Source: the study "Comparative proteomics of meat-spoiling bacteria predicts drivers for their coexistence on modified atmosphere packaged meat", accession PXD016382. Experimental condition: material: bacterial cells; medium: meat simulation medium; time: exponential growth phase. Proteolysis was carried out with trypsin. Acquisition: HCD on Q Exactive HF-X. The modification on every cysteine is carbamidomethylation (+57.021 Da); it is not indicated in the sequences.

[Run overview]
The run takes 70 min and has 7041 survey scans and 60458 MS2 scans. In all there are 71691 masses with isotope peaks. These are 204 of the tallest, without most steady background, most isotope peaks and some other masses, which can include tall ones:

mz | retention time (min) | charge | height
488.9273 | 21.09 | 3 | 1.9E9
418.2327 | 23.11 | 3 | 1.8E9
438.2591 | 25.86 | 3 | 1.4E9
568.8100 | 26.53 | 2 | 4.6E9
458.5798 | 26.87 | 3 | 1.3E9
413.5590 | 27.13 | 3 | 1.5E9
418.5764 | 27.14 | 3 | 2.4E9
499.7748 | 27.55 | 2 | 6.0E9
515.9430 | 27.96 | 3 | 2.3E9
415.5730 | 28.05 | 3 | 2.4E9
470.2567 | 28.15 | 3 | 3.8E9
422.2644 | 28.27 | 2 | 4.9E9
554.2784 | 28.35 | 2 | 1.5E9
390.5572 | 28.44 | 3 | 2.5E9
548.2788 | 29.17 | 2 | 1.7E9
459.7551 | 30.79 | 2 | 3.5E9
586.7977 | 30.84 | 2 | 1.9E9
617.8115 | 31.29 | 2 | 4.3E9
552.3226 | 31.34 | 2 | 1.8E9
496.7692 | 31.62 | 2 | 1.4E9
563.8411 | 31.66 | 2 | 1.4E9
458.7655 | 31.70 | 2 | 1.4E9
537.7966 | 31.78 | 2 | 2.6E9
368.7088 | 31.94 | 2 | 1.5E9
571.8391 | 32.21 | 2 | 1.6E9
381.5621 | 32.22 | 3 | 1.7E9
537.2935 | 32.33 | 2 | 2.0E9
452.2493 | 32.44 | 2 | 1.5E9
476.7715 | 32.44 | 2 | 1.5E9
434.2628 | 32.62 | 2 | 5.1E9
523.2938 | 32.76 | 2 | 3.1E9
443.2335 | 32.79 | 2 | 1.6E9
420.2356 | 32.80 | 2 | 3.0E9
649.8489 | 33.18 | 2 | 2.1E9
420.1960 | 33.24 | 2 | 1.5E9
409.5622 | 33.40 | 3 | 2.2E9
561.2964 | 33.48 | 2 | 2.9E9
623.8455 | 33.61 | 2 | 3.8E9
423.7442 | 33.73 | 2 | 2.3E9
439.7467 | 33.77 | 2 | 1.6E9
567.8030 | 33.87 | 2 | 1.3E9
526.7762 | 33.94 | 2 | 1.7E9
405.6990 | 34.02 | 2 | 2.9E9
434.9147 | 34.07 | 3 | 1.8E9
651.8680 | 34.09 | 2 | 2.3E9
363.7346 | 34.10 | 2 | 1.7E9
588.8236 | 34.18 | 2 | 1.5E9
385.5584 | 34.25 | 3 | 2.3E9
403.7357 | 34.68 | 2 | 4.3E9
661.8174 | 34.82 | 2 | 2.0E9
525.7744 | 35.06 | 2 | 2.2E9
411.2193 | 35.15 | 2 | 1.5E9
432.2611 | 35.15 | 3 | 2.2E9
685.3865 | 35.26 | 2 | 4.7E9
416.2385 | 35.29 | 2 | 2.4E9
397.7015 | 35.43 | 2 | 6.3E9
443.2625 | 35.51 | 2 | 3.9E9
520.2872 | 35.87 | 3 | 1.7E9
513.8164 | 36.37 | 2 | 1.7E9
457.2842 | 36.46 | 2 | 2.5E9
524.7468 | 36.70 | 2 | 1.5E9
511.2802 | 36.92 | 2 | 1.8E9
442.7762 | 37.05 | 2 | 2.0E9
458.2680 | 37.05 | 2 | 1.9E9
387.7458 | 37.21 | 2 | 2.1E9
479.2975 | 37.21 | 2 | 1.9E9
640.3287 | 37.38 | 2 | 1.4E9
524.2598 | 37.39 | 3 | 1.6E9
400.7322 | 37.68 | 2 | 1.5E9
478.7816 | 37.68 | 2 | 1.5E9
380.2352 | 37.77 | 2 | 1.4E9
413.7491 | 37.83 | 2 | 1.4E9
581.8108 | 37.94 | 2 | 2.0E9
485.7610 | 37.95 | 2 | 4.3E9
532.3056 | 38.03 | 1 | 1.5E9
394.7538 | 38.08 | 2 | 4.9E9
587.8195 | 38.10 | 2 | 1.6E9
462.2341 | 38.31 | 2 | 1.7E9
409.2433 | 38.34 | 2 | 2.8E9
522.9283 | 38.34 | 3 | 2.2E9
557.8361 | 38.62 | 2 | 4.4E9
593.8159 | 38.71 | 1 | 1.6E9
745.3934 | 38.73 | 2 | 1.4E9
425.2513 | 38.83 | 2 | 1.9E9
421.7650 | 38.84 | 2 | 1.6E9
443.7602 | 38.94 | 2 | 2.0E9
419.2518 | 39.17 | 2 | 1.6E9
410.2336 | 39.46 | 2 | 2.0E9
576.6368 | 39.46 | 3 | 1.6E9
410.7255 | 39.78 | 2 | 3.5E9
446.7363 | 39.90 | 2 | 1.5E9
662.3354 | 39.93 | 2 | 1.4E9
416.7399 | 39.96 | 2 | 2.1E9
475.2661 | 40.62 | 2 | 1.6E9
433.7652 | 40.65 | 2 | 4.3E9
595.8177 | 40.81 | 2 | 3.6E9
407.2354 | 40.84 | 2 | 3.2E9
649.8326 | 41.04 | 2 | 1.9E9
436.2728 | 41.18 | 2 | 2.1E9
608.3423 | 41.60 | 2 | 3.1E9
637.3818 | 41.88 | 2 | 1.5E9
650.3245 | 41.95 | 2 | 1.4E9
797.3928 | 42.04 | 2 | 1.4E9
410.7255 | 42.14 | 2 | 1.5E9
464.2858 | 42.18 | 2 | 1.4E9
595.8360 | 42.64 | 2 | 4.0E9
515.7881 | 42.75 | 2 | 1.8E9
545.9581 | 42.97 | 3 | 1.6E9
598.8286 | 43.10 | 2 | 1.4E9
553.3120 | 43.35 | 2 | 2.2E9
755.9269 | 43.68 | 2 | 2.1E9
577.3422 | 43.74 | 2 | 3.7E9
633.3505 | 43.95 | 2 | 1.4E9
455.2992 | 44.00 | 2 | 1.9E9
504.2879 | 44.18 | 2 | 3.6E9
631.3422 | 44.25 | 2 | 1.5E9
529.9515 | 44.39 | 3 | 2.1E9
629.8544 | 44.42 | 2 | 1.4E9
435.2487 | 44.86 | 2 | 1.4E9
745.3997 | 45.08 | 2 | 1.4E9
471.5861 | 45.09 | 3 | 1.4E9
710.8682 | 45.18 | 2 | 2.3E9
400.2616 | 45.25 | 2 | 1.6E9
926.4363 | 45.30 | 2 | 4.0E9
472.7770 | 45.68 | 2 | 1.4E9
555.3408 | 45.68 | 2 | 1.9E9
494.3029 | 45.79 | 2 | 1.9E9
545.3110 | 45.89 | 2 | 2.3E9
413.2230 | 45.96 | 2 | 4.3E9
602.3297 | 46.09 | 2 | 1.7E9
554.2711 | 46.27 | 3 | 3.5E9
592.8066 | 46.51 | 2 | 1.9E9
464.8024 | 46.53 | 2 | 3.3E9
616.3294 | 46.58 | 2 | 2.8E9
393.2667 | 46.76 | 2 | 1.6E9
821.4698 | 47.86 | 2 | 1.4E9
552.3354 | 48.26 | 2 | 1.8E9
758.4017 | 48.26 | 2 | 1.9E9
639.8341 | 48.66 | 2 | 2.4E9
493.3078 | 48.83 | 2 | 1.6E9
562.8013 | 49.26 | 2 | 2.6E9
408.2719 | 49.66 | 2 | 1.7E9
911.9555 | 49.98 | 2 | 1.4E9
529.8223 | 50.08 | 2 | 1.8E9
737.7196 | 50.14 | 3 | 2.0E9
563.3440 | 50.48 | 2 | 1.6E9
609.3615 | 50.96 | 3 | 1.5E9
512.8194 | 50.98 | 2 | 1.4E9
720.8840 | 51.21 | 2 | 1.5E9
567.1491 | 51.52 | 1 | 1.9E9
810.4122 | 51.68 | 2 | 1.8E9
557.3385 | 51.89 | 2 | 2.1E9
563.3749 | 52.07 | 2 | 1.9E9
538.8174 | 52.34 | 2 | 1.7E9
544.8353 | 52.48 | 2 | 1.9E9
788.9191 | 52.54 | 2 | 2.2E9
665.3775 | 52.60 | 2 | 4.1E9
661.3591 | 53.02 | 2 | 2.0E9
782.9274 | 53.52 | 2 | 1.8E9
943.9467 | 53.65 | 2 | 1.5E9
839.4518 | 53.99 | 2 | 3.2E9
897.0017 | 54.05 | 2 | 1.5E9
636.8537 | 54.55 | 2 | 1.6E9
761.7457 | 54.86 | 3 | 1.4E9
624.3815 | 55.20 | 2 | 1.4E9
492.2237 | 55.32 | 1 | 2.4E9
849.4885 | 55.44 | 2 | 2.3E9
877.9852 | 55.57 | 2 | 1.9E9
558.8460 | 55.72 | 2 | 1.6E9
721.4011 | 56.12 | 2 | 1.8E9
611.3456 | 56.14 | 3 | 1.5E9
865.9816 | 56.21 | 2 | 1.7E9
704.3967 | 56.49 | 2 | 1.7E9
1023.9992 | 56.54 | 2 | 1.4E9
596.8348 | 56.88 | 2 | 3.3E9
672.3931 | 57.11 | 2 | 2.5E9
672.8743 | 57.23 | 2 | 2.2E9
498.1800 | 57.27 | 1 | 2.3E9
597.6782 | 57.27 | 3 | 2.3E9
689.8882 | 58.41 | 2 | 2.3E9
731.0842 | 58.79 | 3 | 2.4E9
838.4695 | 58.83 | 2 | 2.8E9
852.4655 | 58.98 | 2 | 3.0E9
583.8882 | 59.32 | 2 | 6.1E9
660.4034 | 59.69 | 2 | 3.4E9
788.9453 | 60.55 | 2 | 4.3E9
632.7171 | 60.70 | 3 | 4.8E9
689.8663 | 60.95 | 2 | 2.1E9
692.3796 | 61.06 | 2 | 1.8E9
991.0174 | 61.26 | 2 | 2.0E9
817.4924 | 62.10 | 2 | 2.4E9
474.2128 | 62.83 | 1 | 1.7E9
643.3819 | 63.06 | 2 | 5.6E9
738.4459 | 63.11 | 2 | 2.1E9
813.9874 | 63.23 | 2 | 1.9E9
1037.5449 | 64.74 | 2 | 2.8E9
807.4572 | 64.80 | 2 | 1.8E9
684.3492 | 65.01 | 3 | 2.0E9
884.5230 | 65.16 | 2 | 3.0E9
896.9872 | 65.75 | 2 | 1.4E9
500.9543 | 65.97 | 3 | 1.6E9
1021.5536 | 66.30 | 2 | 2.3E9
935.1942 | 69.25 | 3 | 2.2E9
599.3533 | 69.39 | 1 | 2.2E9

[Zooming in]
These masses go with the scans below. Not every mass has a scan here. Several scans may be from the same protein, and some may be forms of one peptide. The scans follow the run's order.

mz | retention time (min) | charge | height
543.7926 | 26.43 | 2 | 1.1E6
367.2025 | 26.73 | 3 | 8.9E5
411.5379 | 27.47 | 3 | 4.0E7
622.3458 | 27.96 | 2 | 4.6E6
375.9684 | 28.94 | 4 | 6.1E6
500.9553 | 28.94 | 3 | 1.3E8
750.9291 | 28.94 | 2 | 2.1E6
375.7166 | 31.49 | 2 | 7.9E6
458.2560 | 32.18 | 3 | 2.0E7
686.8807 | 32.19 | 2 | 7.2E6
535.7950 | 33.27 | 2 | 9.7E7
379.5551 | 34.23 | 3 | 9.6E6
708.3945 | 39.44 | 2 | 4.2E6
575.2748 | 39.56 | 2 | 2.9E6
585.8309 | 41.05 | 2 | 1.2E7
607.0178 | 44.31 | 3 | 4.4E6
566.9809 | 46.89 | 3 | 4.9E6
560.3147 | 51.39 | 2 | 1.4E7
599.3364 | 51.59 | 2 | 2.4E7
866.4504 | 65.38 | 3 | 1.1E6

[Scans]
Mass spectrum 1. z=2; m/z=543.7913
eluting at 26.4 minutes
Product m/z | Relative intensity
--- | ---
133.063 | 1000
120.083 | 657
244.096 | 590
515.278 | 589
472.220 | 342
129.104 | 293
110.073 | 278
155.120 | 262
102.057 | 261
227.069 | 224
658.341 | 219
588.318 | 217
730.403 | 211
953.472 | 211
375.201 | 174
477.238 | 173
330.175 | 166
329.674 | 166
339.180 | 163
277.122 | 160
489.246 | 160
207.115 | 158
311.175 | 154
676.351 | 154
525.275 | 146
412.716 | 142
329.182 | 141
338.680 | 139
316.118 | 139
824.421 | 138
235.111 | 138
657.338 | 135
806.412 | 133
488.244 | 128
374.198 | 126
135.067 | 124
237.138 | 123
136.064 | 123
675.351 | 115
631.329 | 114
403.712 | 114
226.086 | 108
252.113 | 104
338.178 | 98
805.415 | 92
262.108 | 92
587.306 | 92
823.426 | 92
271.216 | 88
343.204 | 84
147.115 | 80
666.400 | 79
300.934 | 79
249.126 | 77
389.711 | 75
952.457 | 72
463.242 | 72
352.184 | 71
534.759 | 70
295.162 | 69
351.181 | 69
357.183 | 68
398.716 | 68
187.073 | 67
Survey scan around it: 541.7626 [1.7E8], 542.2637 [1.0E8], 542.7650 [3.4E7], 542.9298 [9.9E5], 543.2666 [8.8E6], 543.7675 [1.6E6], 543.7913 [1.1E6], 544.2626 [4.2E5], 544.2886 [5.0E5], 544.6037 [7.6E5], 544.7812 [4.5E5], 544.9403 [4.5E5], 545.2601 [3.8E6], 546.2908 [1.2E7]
Proposed peptides:
1. ADGIVVM[+15.9949]HTK [0.90]
Source protein: Dihydrofolate reductase (dfrA, A0A1D2KV79)
Ions assigned: y1 +K (147.115); y5 (631.329); y6 +V (730.403); b2 +AD (187.073); b3 +G (244.096); b4 +I (357.183); y1-H2O (129.104); y6-CH4SO (666.400); b3-H2O (226.086); immonium H (110.073)

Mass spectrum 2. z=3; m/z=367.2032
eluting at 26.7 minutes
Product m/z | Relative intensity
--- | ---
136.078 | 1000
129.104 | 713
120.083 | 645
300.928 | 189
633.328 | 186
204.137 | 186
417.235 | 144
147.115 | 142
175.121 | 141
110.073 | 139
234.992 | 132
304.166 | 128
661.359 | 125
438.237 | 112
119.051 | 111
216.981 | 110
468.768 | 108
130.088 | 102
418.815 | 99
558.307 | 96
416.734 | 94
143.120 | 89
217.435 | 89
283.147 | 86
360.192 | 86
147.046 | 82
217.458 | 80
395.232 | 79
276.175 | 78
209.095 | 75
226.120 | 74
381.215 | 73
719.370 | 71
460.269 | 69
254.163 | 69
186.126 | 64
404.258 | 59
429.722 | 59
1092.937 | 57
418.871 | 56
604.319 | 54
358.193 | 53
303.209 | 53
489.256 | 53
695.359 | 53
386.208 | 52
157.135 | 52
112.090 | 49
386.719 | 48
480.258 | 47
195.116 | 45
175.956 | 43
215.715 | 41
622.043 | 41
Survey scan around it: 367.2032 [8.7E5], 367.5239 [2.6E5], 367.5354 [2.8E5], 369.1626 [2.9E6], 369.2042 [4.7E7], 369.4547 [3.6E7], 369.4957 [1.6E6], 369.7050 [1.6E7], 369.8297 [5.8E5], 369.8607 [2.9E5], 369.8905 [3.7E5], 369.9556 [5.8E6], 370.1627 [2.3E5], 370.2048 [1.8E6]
Proposed peptides:
1. YFKEQTVGK [0.99]
Source protein: Dihydrofolate reductase (dfrA, A0A1D2KV79)
Ions assigned: y1 +K (147.115); y2 +G (204.137); y3 +V (303.209); y4 +T (404.258); y6 +EQ (661.359); y7++ +K (395.232); y8++ +F (468.768); y1-H2O (129.104); y1-NH3 (130.088); y2-H2O (186.126); y7-NH3++ (386.719); a2 (283.147); KEQ internal (386.208); immonium F (120.083); immonium Y (136.078)

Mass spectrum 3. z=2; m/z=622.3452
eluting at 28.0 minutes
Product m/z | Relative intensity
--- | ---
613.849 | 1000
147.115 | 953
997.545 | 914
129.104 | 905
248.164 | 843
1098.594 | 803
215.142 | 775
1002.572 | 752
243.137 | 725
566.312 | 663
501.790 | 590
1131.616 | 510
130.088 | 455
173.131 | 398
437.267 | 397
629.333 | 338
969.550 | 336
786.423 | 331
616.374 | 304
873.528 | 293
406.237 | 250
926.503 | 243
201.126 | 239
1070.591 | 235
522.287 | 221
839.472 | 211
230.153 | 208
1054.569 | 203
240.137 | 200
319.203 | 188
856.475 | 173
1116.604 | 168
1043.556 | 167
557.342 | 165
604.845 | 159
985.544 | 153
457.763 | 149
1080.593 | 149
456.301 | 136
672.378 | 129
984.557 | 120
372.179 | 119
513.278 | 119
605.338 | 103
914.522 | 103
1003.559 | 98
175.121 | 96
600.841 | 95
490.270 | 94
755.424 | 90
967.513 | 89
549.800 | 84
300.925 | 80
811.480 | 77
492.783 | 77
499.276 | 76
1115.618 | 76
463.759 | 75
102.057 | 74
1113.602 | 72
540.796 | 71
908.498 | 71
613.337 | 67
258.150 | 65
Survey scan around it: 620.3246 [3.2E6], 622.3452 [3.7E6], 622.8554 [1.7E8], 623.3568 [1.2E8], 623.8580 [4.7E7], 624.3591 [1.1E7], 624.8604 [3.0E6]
Proposed peptides:
1. TVEKNDTPAIR [0.90]
Source protein: Large ribosomal subunit protein uL30 (rpmD, A0A1D2L5G8)
Ions assigned: y1 +R (175.121); y4 +PAI (456.301); y5 +T (557.342); y6 +D (672.378); y7 +N (786.423); y8 +K (914.522); y8++ (457.763); y9 +E (1043.556); y9++ (522.287); b2 +TV (201.126); y9-H2O++ (513.278); a2 (173.131); prec-H2O++ (613.337); immonium E (102.057)

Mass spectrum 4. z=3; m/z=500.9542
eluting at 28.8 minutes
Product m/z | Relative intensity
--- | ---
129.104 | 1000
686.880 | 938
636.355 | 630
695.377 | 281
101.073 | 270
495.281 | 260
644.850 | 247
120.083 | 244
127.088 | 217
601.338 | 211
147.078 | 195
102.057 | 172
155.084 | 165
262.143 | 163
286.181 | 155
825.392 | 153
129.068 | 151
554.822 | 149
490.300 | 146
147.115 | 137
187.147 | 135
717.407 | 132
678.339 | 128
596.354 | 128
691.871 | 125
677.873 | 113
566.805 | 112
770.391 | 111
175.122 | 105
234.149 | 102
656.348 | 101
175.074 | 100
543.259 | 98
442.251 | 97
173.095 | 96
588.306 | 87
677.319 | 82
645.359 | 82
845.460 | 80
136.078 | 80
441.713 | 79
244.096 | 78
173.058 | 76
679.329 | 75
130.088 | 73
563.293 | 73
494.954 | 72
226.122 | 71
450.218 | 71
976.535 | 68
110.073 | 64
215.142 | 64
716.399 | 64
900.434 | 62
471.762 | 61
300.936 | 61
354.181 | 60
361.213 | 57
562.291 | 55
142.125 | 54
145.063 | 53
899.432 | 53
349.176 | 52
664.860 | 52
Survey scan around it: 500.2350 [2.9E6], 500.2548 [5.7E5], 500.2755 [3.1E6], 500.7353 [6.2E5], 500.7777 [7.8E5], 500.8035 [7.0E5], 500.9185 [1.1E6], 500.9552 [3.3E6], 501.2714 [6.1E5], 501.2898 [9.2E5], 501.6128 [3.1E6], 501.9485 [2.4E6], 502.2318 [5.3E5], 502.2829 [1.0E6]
Proposed peptides:
1. KTYEAVGRPLPNR [0.99]
Source protein: Dihydrofolate reductase (dfrA, A0A1D2KV79)
Ions assigned: y1 +R (175.122); y5 (596.354); y9++ (490.300); y10++ +E (554.822); y11++ +Y (636.355); y12++ +T (686.880); y12-H2O++ (677.873); prec-H2O+++ (494.954); prec-NH3+++ (495.281); immonium E (102.057); immonium Y (136.078)

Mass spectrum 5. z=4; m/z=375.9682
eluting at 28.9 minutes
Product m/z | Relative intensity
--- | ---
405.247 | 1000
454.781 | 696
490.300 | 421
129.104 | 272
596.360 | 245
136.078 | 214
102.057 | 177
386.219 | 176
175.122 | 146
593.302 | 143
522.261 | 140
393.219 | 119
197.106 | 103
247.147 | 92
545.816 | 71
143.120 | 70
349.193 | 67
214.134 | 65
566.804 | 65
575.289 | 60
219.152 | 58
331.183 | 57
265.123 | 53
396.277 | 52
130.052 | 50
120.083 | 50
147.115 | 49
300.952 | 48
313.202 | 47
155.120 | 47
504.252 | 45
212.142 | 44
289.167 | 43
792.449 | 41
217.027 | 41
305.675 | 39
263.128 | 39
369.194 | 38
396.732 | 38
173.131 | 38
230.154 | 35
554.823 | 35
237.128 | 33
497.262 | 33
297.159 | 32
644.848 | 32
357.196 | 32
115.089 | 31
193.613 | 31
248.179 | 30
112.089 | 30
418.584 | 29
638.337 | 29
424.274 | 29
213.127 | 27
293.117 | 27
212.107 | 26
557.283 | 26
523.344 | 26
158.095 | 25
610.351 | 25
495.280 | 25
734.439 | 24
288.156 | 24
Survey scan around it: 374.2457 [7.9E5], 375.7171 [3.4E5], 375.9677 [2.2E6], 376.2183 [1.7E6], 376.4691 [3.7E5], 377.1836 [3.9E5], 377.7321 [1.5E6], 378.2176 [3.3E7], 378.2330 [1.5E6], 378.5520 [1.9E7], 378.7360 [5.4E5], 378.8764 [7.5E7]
Same neutral mass as scan 4, at another charge and at about the same time. The peaks in common include that scan's y1, y5, y9++ and y10++.
Proposed peptides:
1. KTYEAVGRPLPNR [0.99]
Source protein: Dihydrofolate reductase (dfrA, A0A1D2KV79)
Ions assigned: y1 +R (175.122); y2 +N (289.167); y3 +P (386.219); y3++ (193.613); y5 +PL (596.360); y7++ +GR (405.247); y8++ +V (454.781); y9++ +A (490.300); y10++ +E (554.823); b2 +KT (230.154); b3 +Y (393.219); b4 +E (522.261); b5 +A (593.302); y1-NH3 (158.095); y3-NH3 (369.194); y7-NH3++ (396.732); y10-H2O++ (545.816); b2-H2O (212.142); b2-NH3 (213.127); b4-H2O (504.252); b5-H2O (575.289); PN internal (212.107); GR internal (214.134); TY-CO internal (237.128); TY internal (265.123); YE internal (293.117); VGR internal (313.202); GRPL internal (424.274); immonium E (102.057); immonium R-NH3 (112.089); immonium Y (136.078)

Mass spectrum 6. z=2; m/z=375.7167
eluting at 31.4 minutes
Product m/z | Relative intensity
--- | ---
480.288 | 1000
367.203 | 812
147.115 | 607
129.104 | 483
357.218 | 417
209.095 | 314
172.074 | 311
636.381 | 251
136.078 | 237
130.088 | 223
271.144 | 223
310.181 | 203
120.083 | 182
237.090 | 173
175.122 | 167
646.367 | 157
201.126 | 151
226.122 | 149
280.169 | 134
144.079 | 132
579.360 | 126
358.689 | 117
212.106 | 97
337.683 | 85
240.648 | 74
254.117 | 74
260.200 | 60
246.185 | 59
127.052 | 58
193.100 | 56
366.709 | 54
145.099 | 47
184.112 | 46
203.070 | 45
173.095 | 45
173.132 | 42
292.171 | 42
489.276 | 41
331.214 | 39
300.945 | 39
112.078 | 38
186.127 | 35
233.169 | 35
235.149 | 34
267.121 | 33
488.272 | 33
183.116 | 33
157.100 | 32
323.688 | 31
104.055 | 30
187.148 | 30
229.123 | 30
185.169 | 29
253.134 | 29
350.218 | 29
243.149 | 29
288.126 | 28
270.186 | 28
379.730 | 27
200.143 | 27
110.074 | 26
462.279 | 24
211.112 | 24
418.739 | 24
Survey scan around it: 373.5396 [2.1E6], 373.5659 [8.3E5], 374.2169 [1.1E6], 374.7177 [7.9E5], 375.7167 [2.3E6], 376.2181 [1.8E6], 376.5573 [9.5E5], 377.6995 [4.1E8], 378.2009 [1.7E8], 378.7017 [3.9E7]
Proposed peptides:
1. NGVIGYK [0.99]
Source protein: Dihydrofolate reductase (dfrA, A0A1D2KV79)
Ions assigned: y1 +K (147.115); y2 +Y (310.181); y3 +G (367.203); y4 +I (480.288); y4++ (240.648); y5 +V (579.360); y6 +G (636.381); b2 +NG (172.074); b3 +V (271.144); y1-H2O (129.104); y1-NH3 (130.088); y2-H2O (292.171); y4-H2O (462.279); b3-H2O (253.134); b3-NH3 (254.117); a2 (144.079); a3 (243.149); prec-H2O++ (366.709); GV internal (157.100); GVI internal (270.186); immonium Y (136.078)

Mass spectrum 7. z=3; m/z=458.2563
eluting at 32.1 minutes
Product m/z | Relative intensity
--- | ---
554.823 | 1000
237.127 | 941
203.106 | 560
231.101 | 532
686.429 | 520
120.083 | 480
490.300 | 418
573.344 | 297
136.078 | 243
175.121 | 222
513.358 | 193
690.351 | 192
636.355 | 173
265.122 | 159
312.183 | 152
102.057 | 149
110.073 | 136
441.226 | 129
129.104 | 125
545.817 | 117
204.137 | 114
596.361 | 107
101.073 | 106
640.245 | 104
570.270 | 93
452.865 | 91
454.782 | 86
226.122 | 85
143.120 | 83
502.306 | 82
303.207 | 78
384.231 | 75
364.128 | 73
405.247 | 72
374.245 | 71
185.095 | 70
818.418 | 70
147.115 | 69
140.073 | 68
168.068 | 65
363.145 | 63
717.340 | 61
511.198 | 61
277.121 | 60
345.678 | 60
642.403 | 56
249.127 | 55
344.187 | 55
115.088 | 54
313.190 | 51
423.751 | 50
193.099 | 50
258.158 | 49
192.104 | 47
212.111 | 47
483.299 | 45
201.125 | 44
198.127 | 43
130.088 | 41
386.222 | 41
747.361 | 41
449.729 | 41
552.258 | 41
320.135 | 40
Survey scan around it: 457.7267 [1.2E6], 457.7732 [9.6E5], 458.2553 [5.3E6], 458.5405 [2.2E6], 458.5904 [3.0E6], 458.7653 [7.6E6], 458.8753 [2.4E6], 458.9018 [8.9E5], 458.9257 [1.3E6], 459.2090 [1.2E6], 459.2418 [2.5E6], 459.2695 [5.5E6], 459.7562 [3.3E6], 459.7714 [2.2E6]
Against scan 4, this peptide measures about 128.09 Da lighter. Shared peaks include that scan's y1, y5, y9++, y10++ and y11++.
Proposed peptides:
1. TYEAVGRPLPNR [0.99]
Source protein: Dihydrofolate reductase (dfrA, A0A1D2KV79)
Ions assigned: y1 +R (175.121); y3 +PN (386.222); y5 +PL (596.361); y7++ +GR (405.247); y8++ +V (454.782); y9++ +A (490.300); y10++ +E (554.823); y11++ +Y (636.355); b2 +TY (265.122); y10-H2O++ (545.817); a2 (237.127); immonium E (102.057); immonium Y (136.078)
Likely also present: TELAQAVGK, charge 2, m/z 458.76; its peaks: y1 (147.115); y2 (204.137); b2 (231.101); y3 (303.207); b3 (344.187); y4 (374.245); y5 (502.306); y6 (573.344); y7 (686.429)

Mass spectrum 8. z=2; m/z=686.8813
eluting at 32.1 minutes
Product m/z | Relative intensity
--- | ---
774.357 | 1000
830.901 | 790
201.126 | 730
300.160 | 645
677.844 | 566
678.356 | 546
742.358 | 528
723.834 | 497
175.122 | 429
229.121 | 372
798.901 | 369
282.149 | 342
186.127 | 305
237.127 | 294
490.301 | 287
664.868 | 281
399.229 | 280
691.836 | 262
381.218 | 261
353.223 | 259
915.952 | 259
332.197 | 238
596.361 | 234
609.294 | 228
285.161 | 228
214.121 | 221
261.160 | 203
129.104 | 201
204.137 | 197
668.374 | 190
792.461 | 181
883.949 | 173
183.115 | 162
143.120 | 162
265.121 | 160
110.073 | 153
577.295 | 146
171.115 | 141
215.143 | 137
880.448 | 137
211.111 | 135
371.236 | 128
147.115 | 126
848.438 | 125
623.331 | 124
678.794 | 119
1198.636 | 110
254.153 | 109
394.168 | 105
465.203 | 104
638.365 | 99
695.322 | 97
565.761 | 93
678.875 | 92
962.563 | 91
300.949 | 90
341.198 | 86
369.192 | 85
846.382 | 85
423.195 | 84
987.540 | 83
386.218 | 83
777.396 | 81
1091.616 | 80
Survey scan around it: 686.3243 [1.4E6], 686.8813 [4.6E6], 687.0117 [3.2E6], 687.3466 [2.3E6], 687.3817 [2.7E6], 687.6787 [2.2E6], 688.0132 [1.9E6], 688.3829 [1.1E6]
Same neutral mass as scan 7, in a different charge state and at about the same time. Recurring here: that scan's b2, y1, y3, y5 and y9++.
Proposed peptides:
1. TYEAVGRPLPNR [0.99]
Source protein: Dihydrofolate reductase (dfrA, A0A1D2KV79)
Ions assigned: y1 +R (175.122); y3 +PN (386.218); y5 +PL (596.361); y9++ (490.301); b2 +TY (265.121); b3 +E (394.168); b4 +A (465.203); b7 +VGR (777.396); b9 +PL (987.540); b11 +PN (1198.636); y3-NH3 (369.192); y7-NH3 (792.461); y9-NH3 (962.563); y10-NH3 (1091.616); a2 (237.127)

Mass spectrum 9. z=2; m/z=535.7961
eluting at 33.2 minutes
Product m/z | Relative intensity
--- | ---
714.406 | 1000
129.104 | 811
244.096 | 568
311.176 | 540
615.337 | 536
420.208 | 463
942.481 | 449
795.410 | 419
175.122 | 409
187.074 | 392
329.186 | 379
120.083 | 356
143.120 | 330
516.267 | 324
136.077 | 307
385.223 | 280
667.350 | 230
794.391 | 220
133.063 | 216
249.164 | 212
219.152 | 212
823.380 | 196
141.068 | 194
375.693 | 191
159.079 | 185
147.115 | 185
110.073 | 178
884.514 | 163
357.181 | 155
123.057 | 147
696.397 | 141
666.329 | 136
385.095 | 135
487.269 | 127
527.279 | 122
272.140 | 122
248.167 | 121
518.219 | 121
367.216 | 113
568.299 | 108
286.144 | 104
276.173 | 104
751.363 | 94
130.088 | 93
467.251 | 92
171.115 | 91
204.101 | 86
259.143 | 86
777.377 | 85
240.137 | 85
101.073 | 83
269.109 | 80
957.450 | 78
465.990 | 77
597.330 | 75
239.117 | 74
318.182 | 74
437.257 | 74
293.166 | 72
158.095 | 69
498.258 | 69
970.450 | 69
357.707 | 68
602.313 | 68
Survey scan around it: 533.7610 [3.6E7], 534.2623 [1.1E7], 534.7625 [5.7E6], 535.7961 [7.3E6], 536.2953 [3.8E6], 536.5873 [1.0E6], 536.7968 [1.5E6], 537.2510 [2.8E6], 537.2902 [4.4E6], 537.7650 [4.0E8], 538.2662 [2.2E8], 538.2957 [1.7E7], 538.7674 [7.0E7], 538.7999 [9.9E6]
Against scan 1, this peptide measures about 15.99 Da lighter. Recurring here: scan 1's b2, b3, b4 and y1. Shifted by that mass: scan 1's y5 to 615.337, y6 to 714.406.
Proposed peptides:
1. ADGIVVMHTK [0.99]
Source protein: Dihydrofolate reductase (dfrA, A0A1D2KV79)
Ions assigned: y1 +K (147.115); y2 +T (248.167); y3 +H (385.223); y4 +M (516.267); y5 +V (615.337); y6 +V (714.406); y6++ (357.707); y8 +GI (884.514); b2 +AD (187.074); b3 +G (244.096); b4 +I (357.181); y1-H2O (129.104); y1-NH3 (130.088); y3-H2O (367.216); y4-H2O (498.258); y5-H2O (597.330); y6-H2O (696.397); a2 (159.079); a4 (329.186); prec-NH3++ (527.279); DGI internal (286.144); VVMH internal (467.251); immonium H (110.073)

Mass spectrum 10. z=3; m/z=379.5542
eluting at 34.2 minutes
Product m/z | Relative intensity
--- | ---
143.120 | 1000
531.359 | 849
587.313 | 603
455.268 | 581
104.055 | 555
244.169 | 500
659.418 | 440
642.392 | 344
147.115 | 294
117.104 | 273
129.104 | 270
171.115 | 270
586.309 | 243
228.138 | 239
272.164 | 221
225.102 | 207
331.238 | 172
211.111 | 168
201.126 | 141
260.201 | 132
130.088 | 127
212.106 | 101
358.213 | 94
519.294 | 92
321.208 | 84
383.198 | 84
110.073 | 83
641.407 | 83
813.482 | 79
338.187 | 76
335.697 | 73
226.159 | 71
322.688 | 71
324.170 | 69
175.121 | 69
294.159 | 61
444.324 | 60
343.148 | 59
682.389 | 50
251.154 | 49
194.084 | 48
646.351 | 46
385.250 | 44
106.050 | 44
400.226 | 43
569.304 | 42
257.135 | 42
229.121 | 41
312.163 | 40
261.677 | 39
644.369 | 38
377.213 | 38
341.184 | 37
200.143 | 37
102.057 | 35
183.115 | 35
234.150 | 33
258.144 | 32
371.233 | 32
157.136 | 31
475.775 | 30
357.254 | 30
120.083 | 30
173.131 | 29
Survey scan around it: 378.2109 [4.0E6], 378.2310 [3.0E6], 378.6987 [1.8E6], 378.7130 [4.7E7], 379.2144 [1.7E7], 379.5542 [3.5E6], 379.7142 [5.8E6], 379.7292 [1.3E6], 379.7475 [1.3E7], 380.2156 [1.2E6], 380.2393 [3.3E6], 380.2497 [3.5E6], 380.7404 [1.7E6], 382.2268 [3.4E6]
Proposed peptides:
1. VSHLIEVT[-18.0106]EK [0.50]
2. VSHLIE[-18.0106]VTEK [0.20]
3. VSHLIEVTE[-18.0106]K [0.20]
Source protein: Large ribosomal subunit protein uL30 (rpmD, A0A1D2L5G8)
Ions assigned (first sequence): y1 +K (147.115); y5 (587.313); y5++ (294.159); y7 +LI (813.482); y8++ +H (475.775); y9++ +S (519.294); b3 +VSH (324.170); y1-H2O (129.104); y1-NH3 (130.088); y3-H2O (341.184); y5-H2O (569.304); y6-H2O (682.389); immonium E (102.057); immonium H (110.073)

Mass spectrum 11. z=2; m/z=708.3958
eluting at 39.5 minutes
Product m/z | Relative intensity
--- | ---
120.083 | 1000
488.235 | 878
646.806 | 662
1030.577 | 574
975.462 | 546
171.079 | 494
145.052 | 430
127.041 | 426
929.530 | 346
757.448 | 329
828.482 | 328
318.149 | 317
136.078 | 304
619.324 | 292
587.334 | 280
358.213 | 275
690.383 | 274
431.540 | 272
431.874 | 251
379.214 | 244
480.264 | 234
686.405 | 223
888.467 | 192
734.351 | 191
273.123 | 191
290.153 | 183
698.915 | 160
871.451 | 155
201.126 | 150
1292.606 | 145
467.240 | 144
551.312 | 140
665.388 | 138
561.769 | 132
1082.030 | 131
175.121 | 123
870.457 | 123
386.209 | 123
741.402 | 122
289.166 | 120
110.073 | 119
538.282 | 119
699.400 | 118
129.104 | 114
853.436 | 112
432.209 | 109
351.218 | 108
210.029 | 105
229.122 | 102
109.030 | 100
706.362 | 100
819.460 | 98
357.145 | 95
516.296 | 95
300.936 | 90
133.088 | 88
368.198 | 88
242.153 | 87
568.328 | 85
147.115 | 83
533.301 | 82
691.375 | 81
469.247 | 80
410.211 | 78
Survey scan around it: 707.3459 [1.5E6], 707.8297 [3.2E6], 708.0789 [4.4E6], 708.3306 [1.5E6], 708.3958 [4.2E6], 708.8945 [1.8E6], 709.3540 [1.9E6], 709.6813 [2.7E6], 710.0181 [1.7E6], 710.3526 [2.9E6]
Proposed peptides:
1. SGAGLTTAAVAQNVR [0.99]
Source protein: ADP-dependent (S)-NAD(P)H-hydrate dehydratase (nnrD, A0A1D2K4H4)
Ions assigned: y1 +R (175.121); y4 +QNV (516.296); y5 +A (587.334); y6 +V (686.405); y7 +A (757.448); y8 +A (828.482); y9 +T (929.530); y10 +T (1030.577); b4 (273.123); b5 +L (386.209); b5-H2O (368.198); b6-H2O (469.247); a5 (358.213)

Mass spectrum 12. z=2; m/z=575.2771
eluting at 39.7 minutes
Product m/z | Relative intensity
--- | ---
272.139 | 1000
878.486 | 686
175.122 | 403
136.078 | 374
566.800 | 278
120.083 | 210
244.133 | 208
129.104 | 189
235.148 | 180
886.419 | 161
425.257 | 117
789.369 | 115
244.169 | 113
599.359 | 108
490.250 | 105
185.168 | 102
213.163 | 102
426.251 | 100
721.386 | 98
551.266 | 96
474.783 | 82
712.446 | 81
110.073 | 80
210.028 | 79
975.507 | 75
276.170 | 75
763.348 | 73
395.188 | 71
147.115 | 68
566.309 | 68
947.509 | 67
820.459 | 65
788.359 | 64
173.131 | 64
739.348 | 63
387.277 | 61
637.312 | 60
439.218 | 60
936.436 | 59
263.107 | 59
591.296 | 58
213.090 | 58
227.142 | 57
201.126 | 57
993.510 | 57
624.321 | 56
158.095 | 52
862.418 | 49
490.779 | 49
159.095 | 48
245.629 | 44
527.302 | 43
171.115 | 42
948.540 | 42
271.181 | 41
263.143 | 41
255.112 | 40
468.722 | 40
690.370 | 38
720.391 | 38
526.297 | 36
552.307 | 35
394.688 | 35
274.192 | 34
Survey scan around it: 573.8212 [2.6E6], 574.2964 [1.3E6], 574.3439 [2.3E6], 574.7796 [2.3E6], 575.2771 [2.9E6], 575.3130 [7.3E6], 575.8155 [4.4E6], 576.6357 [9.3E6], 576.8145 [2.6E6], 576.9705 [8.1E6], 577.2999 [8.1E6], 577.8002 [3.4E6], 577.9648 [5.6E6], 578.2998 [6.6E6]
Proposed peptides:
1. VYFDNTAYR via the M+1 peak [0.55]
2. none of these [0.45]
Source protein: ADP-dependent (S)-NAD(P)H-hydrate dehydratase (nnrD, A0A1D2K4H4), if the peptide is right
Ions assigned: y1 +R (175.122); y5 (624.321); y6 +D (739.348); y7 +F (886.419); b2 +VY (263.143); y1-NH3 (158.095); a2 (235.148); immonium F (120.083); immonium Y (136.078)

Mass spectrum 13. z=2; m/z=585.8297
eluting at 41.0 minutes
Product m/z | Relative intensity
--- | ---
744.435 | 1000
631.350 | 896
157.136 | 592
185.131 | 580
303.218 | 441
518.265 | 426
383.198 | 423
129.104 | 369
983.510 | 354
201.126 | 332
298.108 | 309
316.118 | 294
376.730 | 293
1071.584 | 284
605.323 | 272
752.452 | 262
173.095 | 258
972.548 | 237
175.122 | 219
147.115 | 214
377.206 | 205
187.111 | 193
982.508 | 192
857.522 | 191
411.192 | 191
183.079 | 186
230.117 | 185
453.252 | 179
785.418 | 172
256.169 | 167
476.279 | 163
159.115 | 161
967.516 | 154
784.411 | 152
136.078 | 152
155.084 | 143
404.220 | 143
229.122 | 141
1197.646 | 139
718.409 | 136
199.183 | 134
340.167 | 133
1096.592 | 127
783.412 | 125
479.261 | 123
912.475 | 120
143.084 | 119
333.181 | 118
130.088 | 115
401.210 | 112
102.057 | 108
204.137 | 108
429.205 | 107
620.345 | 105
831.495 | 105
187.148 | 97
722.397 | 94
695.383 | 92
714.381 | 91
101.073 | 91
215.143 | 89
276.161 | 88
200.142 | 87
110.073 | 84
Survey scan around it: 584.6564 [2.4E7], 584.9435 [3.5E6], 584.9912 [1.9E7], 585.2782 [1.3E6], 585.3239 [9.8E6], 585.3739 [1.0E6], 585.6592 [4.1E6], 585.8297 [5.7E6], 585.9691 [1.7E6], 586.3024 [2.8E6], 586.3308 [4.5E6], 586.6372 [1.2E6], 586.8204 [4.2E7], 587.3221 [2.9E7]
Proposed peptides:
1. VSH[+15.9949]LIEVTEK [0.90]
Source protein: Large ribosomal subunit protein uL30 (rpmD, A0A1D2L5G8)
Ions assigned: y1 +K (147.115); y2 +E (276.161); y3 +T (377.206); y4 +V (476.279); y5 +E (605.323); y6 +I (718.409); y7 +L (831.495); y9 +SH[+15.9949] (1071.584); b2 +VS (187.111); b3 +H[+15.9949] (340.167); b4 +L (453.252); b6 +IE (695.383); y1-H2O (129.104); y1-NH3 (130.088); y8-NH3 (967.516); a2 (159.115); immonium E (102.057); immonium H (110.073)

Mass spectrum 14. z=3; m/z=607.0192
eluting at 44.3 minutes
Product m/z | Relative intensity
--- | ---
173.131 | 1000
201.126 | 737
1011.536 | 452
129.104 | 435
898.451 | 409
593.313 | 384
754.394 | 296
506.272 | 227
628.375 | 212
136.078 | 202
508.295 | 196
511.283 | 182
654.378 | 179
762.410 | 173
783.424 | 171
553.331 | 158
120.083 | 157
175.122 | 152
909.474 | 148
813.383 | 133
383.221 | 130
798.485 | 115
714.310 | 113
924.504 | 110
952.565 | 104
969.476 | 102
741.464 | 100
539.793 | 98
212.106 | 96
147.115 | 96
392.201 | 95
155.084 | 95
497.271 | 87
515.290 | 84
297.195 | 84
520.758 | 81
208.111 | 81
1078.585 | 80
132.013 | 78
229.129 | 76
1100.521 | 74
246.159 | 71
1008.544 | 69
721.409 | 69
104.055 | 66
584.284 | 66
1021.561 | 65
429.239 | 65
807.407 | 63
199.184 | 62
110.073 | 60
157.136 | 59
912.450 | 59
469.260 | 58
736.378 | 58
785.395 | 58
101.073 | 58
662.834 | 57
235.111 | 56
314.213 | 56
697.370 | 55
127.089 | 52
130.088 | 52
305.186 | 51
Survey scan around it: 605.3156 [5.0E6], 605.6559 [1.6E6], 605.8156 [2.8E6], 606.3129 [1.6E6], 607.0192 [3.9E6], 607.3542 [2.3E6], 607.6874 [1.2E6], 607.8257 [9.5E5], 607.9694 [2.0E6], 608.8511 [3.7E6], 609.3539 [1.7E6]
Proposed peptides:
1. KADTVLIGPGLGLDNHAK [0.99]
Source protein: ADP-dependent (S)-NAD(P)H-hydrate dehydratase (nnrD, A0A1D2K4H4)
Ions assigned: y1 +K (147.115); y4 +NHA (469.260); y5 +D (584.284); y6 +L (697.370); y7 +G (754.394); y9 +GL (924.504); y10 +P (1021.561); y10++ (511.283); y11 +G (1078.585); y11++ (539.793); b5 (515.290); b6 +L (628.375); b7 +I (741.464); b8 +G (798.485); b10 +PG (952.565); y1-H2O (129.104); y1-NH3 (130.088); y2-NH3 (201.126); y7-H2O (736.378); b12-NH3++ (553.331); GPG internal (212.106); TVL internal (314.213); DTVL internal (429.239); immonium H (110.073)

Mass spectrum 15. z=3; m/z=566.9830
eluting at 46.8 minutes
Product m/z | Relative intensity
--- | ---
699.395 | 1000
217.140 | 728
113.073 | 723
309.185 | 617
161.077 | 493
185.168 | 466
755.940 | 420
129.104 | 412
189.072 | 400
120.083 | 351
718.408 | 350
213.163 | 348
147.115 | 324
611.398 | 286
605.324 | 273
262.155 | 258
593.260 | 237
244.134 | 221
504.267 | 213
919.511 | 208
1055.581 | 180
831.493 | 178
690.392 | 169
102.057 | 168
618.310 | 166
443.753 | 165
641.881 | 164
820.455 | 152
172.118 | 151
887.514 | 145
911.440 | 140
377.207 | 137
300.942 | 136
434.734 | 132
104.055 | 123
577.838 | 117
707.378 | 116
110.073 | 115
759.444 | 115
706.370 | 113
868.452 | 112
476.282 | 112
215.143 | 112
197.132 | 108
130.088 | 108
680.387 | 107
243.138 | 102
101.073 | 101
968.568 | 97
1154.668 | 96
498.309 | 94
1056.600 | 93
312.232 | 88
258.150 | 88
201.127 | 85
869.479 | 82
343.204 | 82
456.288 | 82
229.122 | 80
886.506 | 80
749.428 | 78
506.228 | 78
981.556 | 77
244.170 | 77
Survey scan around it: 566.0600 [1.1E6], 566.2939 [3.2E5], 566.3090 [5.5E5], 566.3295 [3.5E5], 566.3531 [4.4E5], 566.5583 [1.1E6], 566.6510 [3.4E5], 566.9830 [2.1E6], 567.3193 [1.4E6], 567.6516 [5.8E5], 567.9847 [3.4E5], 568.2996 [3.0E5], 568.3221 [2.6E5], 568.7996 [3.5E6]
Against scan 13, this peptide measures about 528.28 Da heavier. Shared peaks include scan 13's y1, y3, y4, y5, y6 and y7. Shifted by that mass: scan 13's b3 to 868.452 (b8 here).
Proposed peptides:
1. GMIN[+0.9840]KVSHLIEVTEK [0.99]
Source protein: Large ribosomal subunit protein uL30 (rpmD, A0A1D2L5G8)
Ions assigned: y1 +K (147.115); y3 +TE (377.207); y4 +V (476.282); y5 +E (605.324); y6 +I (718.408); y7 +L (831.493); y9 +SH (1055.581); y10 +V (1154.668); y10++ (577.838); y11++ +K (641.881); y12++ +N[+0.9840] (699.395); y13++ +I (755.940); b2 +GM (189.072); b8 (868.452); y1-H2O (129.104); y1-NH3 (130.088); y2-H2O (258.150); y12-H2O++ (690.392); a2 (161.077); N[+0.9840]KV internal (343.204); IN[+0.9840]KV internal (456.288); immonium E (102.057); immonium M (104.055); immonium H (110.073)

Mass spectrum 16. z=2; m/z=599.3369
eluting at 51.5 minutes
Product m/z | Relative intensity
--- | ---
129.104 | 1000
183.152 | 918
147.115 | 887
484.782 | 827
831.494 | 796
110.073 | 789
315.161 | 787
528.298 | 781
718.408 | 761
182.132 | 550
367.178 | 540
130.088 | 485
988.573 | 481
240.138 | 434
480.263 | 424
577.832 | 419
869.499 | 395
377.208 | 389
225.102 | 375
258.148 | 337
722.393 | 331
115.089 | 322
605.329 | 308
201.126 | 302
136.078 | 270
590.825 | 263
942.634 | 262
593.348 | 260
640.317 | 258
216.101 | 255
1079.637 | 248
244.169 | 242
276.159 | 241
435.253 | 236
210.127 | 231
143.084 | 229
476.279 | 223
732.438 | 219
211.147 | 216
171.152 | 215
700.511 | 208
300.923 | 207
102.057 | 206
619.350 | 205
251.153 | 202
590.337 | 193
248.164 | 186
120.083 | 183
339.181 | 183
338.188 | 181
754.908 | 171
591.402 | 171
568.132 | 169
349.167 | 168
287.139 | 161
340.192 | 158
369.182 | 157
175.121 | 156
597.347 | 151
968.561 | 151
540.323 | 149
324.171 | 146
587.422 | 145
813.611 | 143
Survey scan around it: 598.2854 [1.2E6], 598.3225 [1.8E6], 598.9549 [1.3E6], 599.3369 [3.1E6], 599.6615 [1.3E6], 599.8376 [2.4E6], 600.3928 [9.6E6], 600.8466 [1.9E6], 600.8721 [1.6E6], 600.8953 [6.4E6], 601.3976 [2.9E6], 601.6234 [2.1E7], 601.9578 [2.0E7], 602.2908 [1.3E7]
Relative to scan 13, the neutral mass is about 27.01 Da heavier. The peaks in common include scan 13's y1, y2, y3, y4, y5, y6 and y7. Shifted by that mass: scan 13's b3 to 367.178, b4 to 480.263, b6 to 722.393.
Proposed peptides:
1. [+43.0058]-VSHLIEVTEK [0.90]
Source protein: Large ribosomal subunit protein uL30 (rpmD, A0A1D2L5G8)
Ions assigned: y1 +K (147.115); y2 +E (276.159); y3 +T (377.208); y4 +V (476.279); y5 +E (605.329); y6 +I (718.408); y7 +L (831.494); y8 +H (968.561); y8++ (484.782); y9++ +S (528.298); b1 +[+43.0058]-V (143.084); b3 +SH (367.178); b4 +L (480.263); b5 +I (593.348); b6 +E (722.393); y1-H2O (129.104); y1-NH3 (130.088); y2-H2O (258.148); b3-H2O (349.167); a1 (115.089); a3 (339.181); prec-H2O++ (590.337); prec-NH3++ (590.825); VT internal (201.126); SH internal (225.102); HL internal (251.153); SHL internal (338.188); immonium E (102.057); immonium H (110.073)

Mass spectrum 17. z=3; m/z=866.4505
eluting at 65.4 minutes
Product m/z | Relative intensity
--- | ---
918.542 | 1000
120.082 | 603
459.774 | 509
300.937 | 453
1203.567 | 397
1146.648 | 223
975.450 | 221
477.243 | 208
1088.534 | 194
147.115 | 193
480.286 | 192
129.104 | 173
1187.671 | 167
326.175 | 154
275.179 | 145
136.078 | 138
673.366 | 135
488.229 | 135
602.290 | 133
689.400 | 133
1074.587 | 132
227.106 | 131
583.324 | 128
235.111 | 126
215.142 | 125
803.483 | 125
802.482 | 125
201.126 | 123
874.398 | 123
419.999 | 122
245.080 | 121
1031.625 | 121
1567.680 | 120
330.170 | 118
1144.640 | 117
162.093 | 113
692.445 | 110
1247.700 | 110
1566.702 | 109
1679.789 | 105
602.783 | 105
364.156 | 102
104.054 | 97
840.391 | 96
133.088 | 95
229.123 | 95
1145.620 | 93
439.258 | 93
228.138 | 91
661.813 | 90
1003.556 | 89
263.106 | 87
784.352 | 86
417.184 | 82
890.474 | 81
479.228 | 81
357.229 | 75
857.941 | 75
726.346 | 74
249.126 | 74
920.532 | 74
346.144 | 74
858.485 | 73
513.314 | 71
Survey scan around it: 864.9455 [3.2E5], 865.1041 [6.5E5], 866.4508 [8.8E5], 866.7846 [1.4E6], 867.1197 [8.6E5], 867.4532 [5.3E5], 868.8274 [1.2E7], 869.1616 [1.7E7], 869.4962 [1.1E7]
Proposed peptides:
1. SRLPECMTLDFTDLPEVLYAVK [0.99]
Source protein: ADP-dependent (S)-NAD(P)H-hydrate dehydratase (nnrD, A0A1D2K4H4)
Ions assigned: y1 +K (147.115); y4 +YAV (480.286); y6 +VL (692.445); y8 +PE (918.542); y8++ (459.774); y9 +L (1031.625); y10 +D (1146.648); y11 +T (1247.700); b3 +SRL (357.229); b5 +PE (583.324); b7 +CM (874.398); b8 +T (975.450); b8++ (488.229); b9 +L (1088.534); b10 +D (1203.567); b10++ (602.290); b12++ +FT (726.346); b13 +D (1566.702); b14 +L (1679.789); b14++ (840.391); y1-H2O (129.104); y7-H2O (803.483); b8-H2O++ (479.228); LD-CO internal (201.126); TL internal (215.142); PE internal (227.106); LD internal (229.123); YA internal (235.111); FT internal (249.126); DF internal (263.106); DLP internal (326.175); TLD internal (330.170); DFT-H2O internal (346.144); DFT internal (364.156); LPEV internal (439.258); TLDF internal (477.243); PEVLYA internal (673.366); immonium M (104.054); immonium F (120.082); immonium Y (136.078)

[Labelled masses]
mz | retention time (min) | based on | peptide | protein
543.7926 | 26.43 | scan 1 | ADGIVVM[+15.9949]HTK | dfrA
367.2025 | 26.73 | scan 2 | YFKEQTVGK | dfrA
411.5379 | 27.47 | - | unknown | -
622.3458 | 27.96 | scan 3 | TVEKNDTPAIR | rpmD
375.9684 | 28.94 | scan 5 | KTYEAVGRPLPNR | dfrA
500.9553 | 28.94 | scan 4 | KTYEAVGRPLPNR | dfrA
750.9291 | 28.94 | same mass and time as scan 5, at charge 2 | KTYEAVGRPLPNR | dfrA
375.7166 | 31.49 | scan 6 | NGVIGYK | dfrA
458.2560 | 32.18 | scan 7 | TYEAVGRPLPNR | dfrA
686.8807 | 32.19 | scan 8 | TYEAVGRPLPNR | dfrA
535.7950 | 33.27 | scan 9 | ADGIVVMHTK | dfrA
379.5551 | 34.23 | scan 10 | VSHLIEVT[-18.0106]EK (site uncertain) | rpmD
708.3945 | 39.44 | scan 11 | SGAGLTTAAVAQNVR | nnrD
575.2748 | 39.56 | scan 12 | VYFDNTAYR via the M+1 peak (uncertain) | nnrD, if the peptide is right
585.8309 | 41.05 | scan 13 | VSH[+15.9949]LIEVTEK | rpmD
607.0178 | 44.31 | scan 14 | KADTVLIGPGLGLDNHAK | nnrD
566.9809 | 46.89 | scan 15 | GMIN[+0.9840]KVSHLIEVTEK | rpmD
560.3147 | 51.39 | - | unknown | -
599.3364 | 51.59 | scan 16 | [+43.0058]-VSHLIEVTEK | rpmD
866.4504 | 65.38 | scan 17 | SRLPECMTLDFTDLPEVLYAVK | nnrD

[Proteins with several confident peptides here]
- Scans 1, 2, 4, 5, 6, 7, 8 and 9: 5 peptides of Dihydrofolate reductase (dfrA, A0A1D2KV79). These scans cover residues 11-17, 30-38, 45-57 and 70-79 of its 161 residues.
- Scans 3, 10, 13, 15 and 16: 3 peptides of Large ribosomal subunit protein uL30 (rpmD, A0A1D2L5G8). These scans cover residues 35-60 of its 60 residues.
- Scans 11, 14 and 17: 3 peptides of ADP-dependent (S)-NAD(P)H-hydrate dehydratase (nnrD, A0A1D2K4H4). These scans cover residues 51-65 and 70-109 of its 275 residues. Scan 12 may belong here too.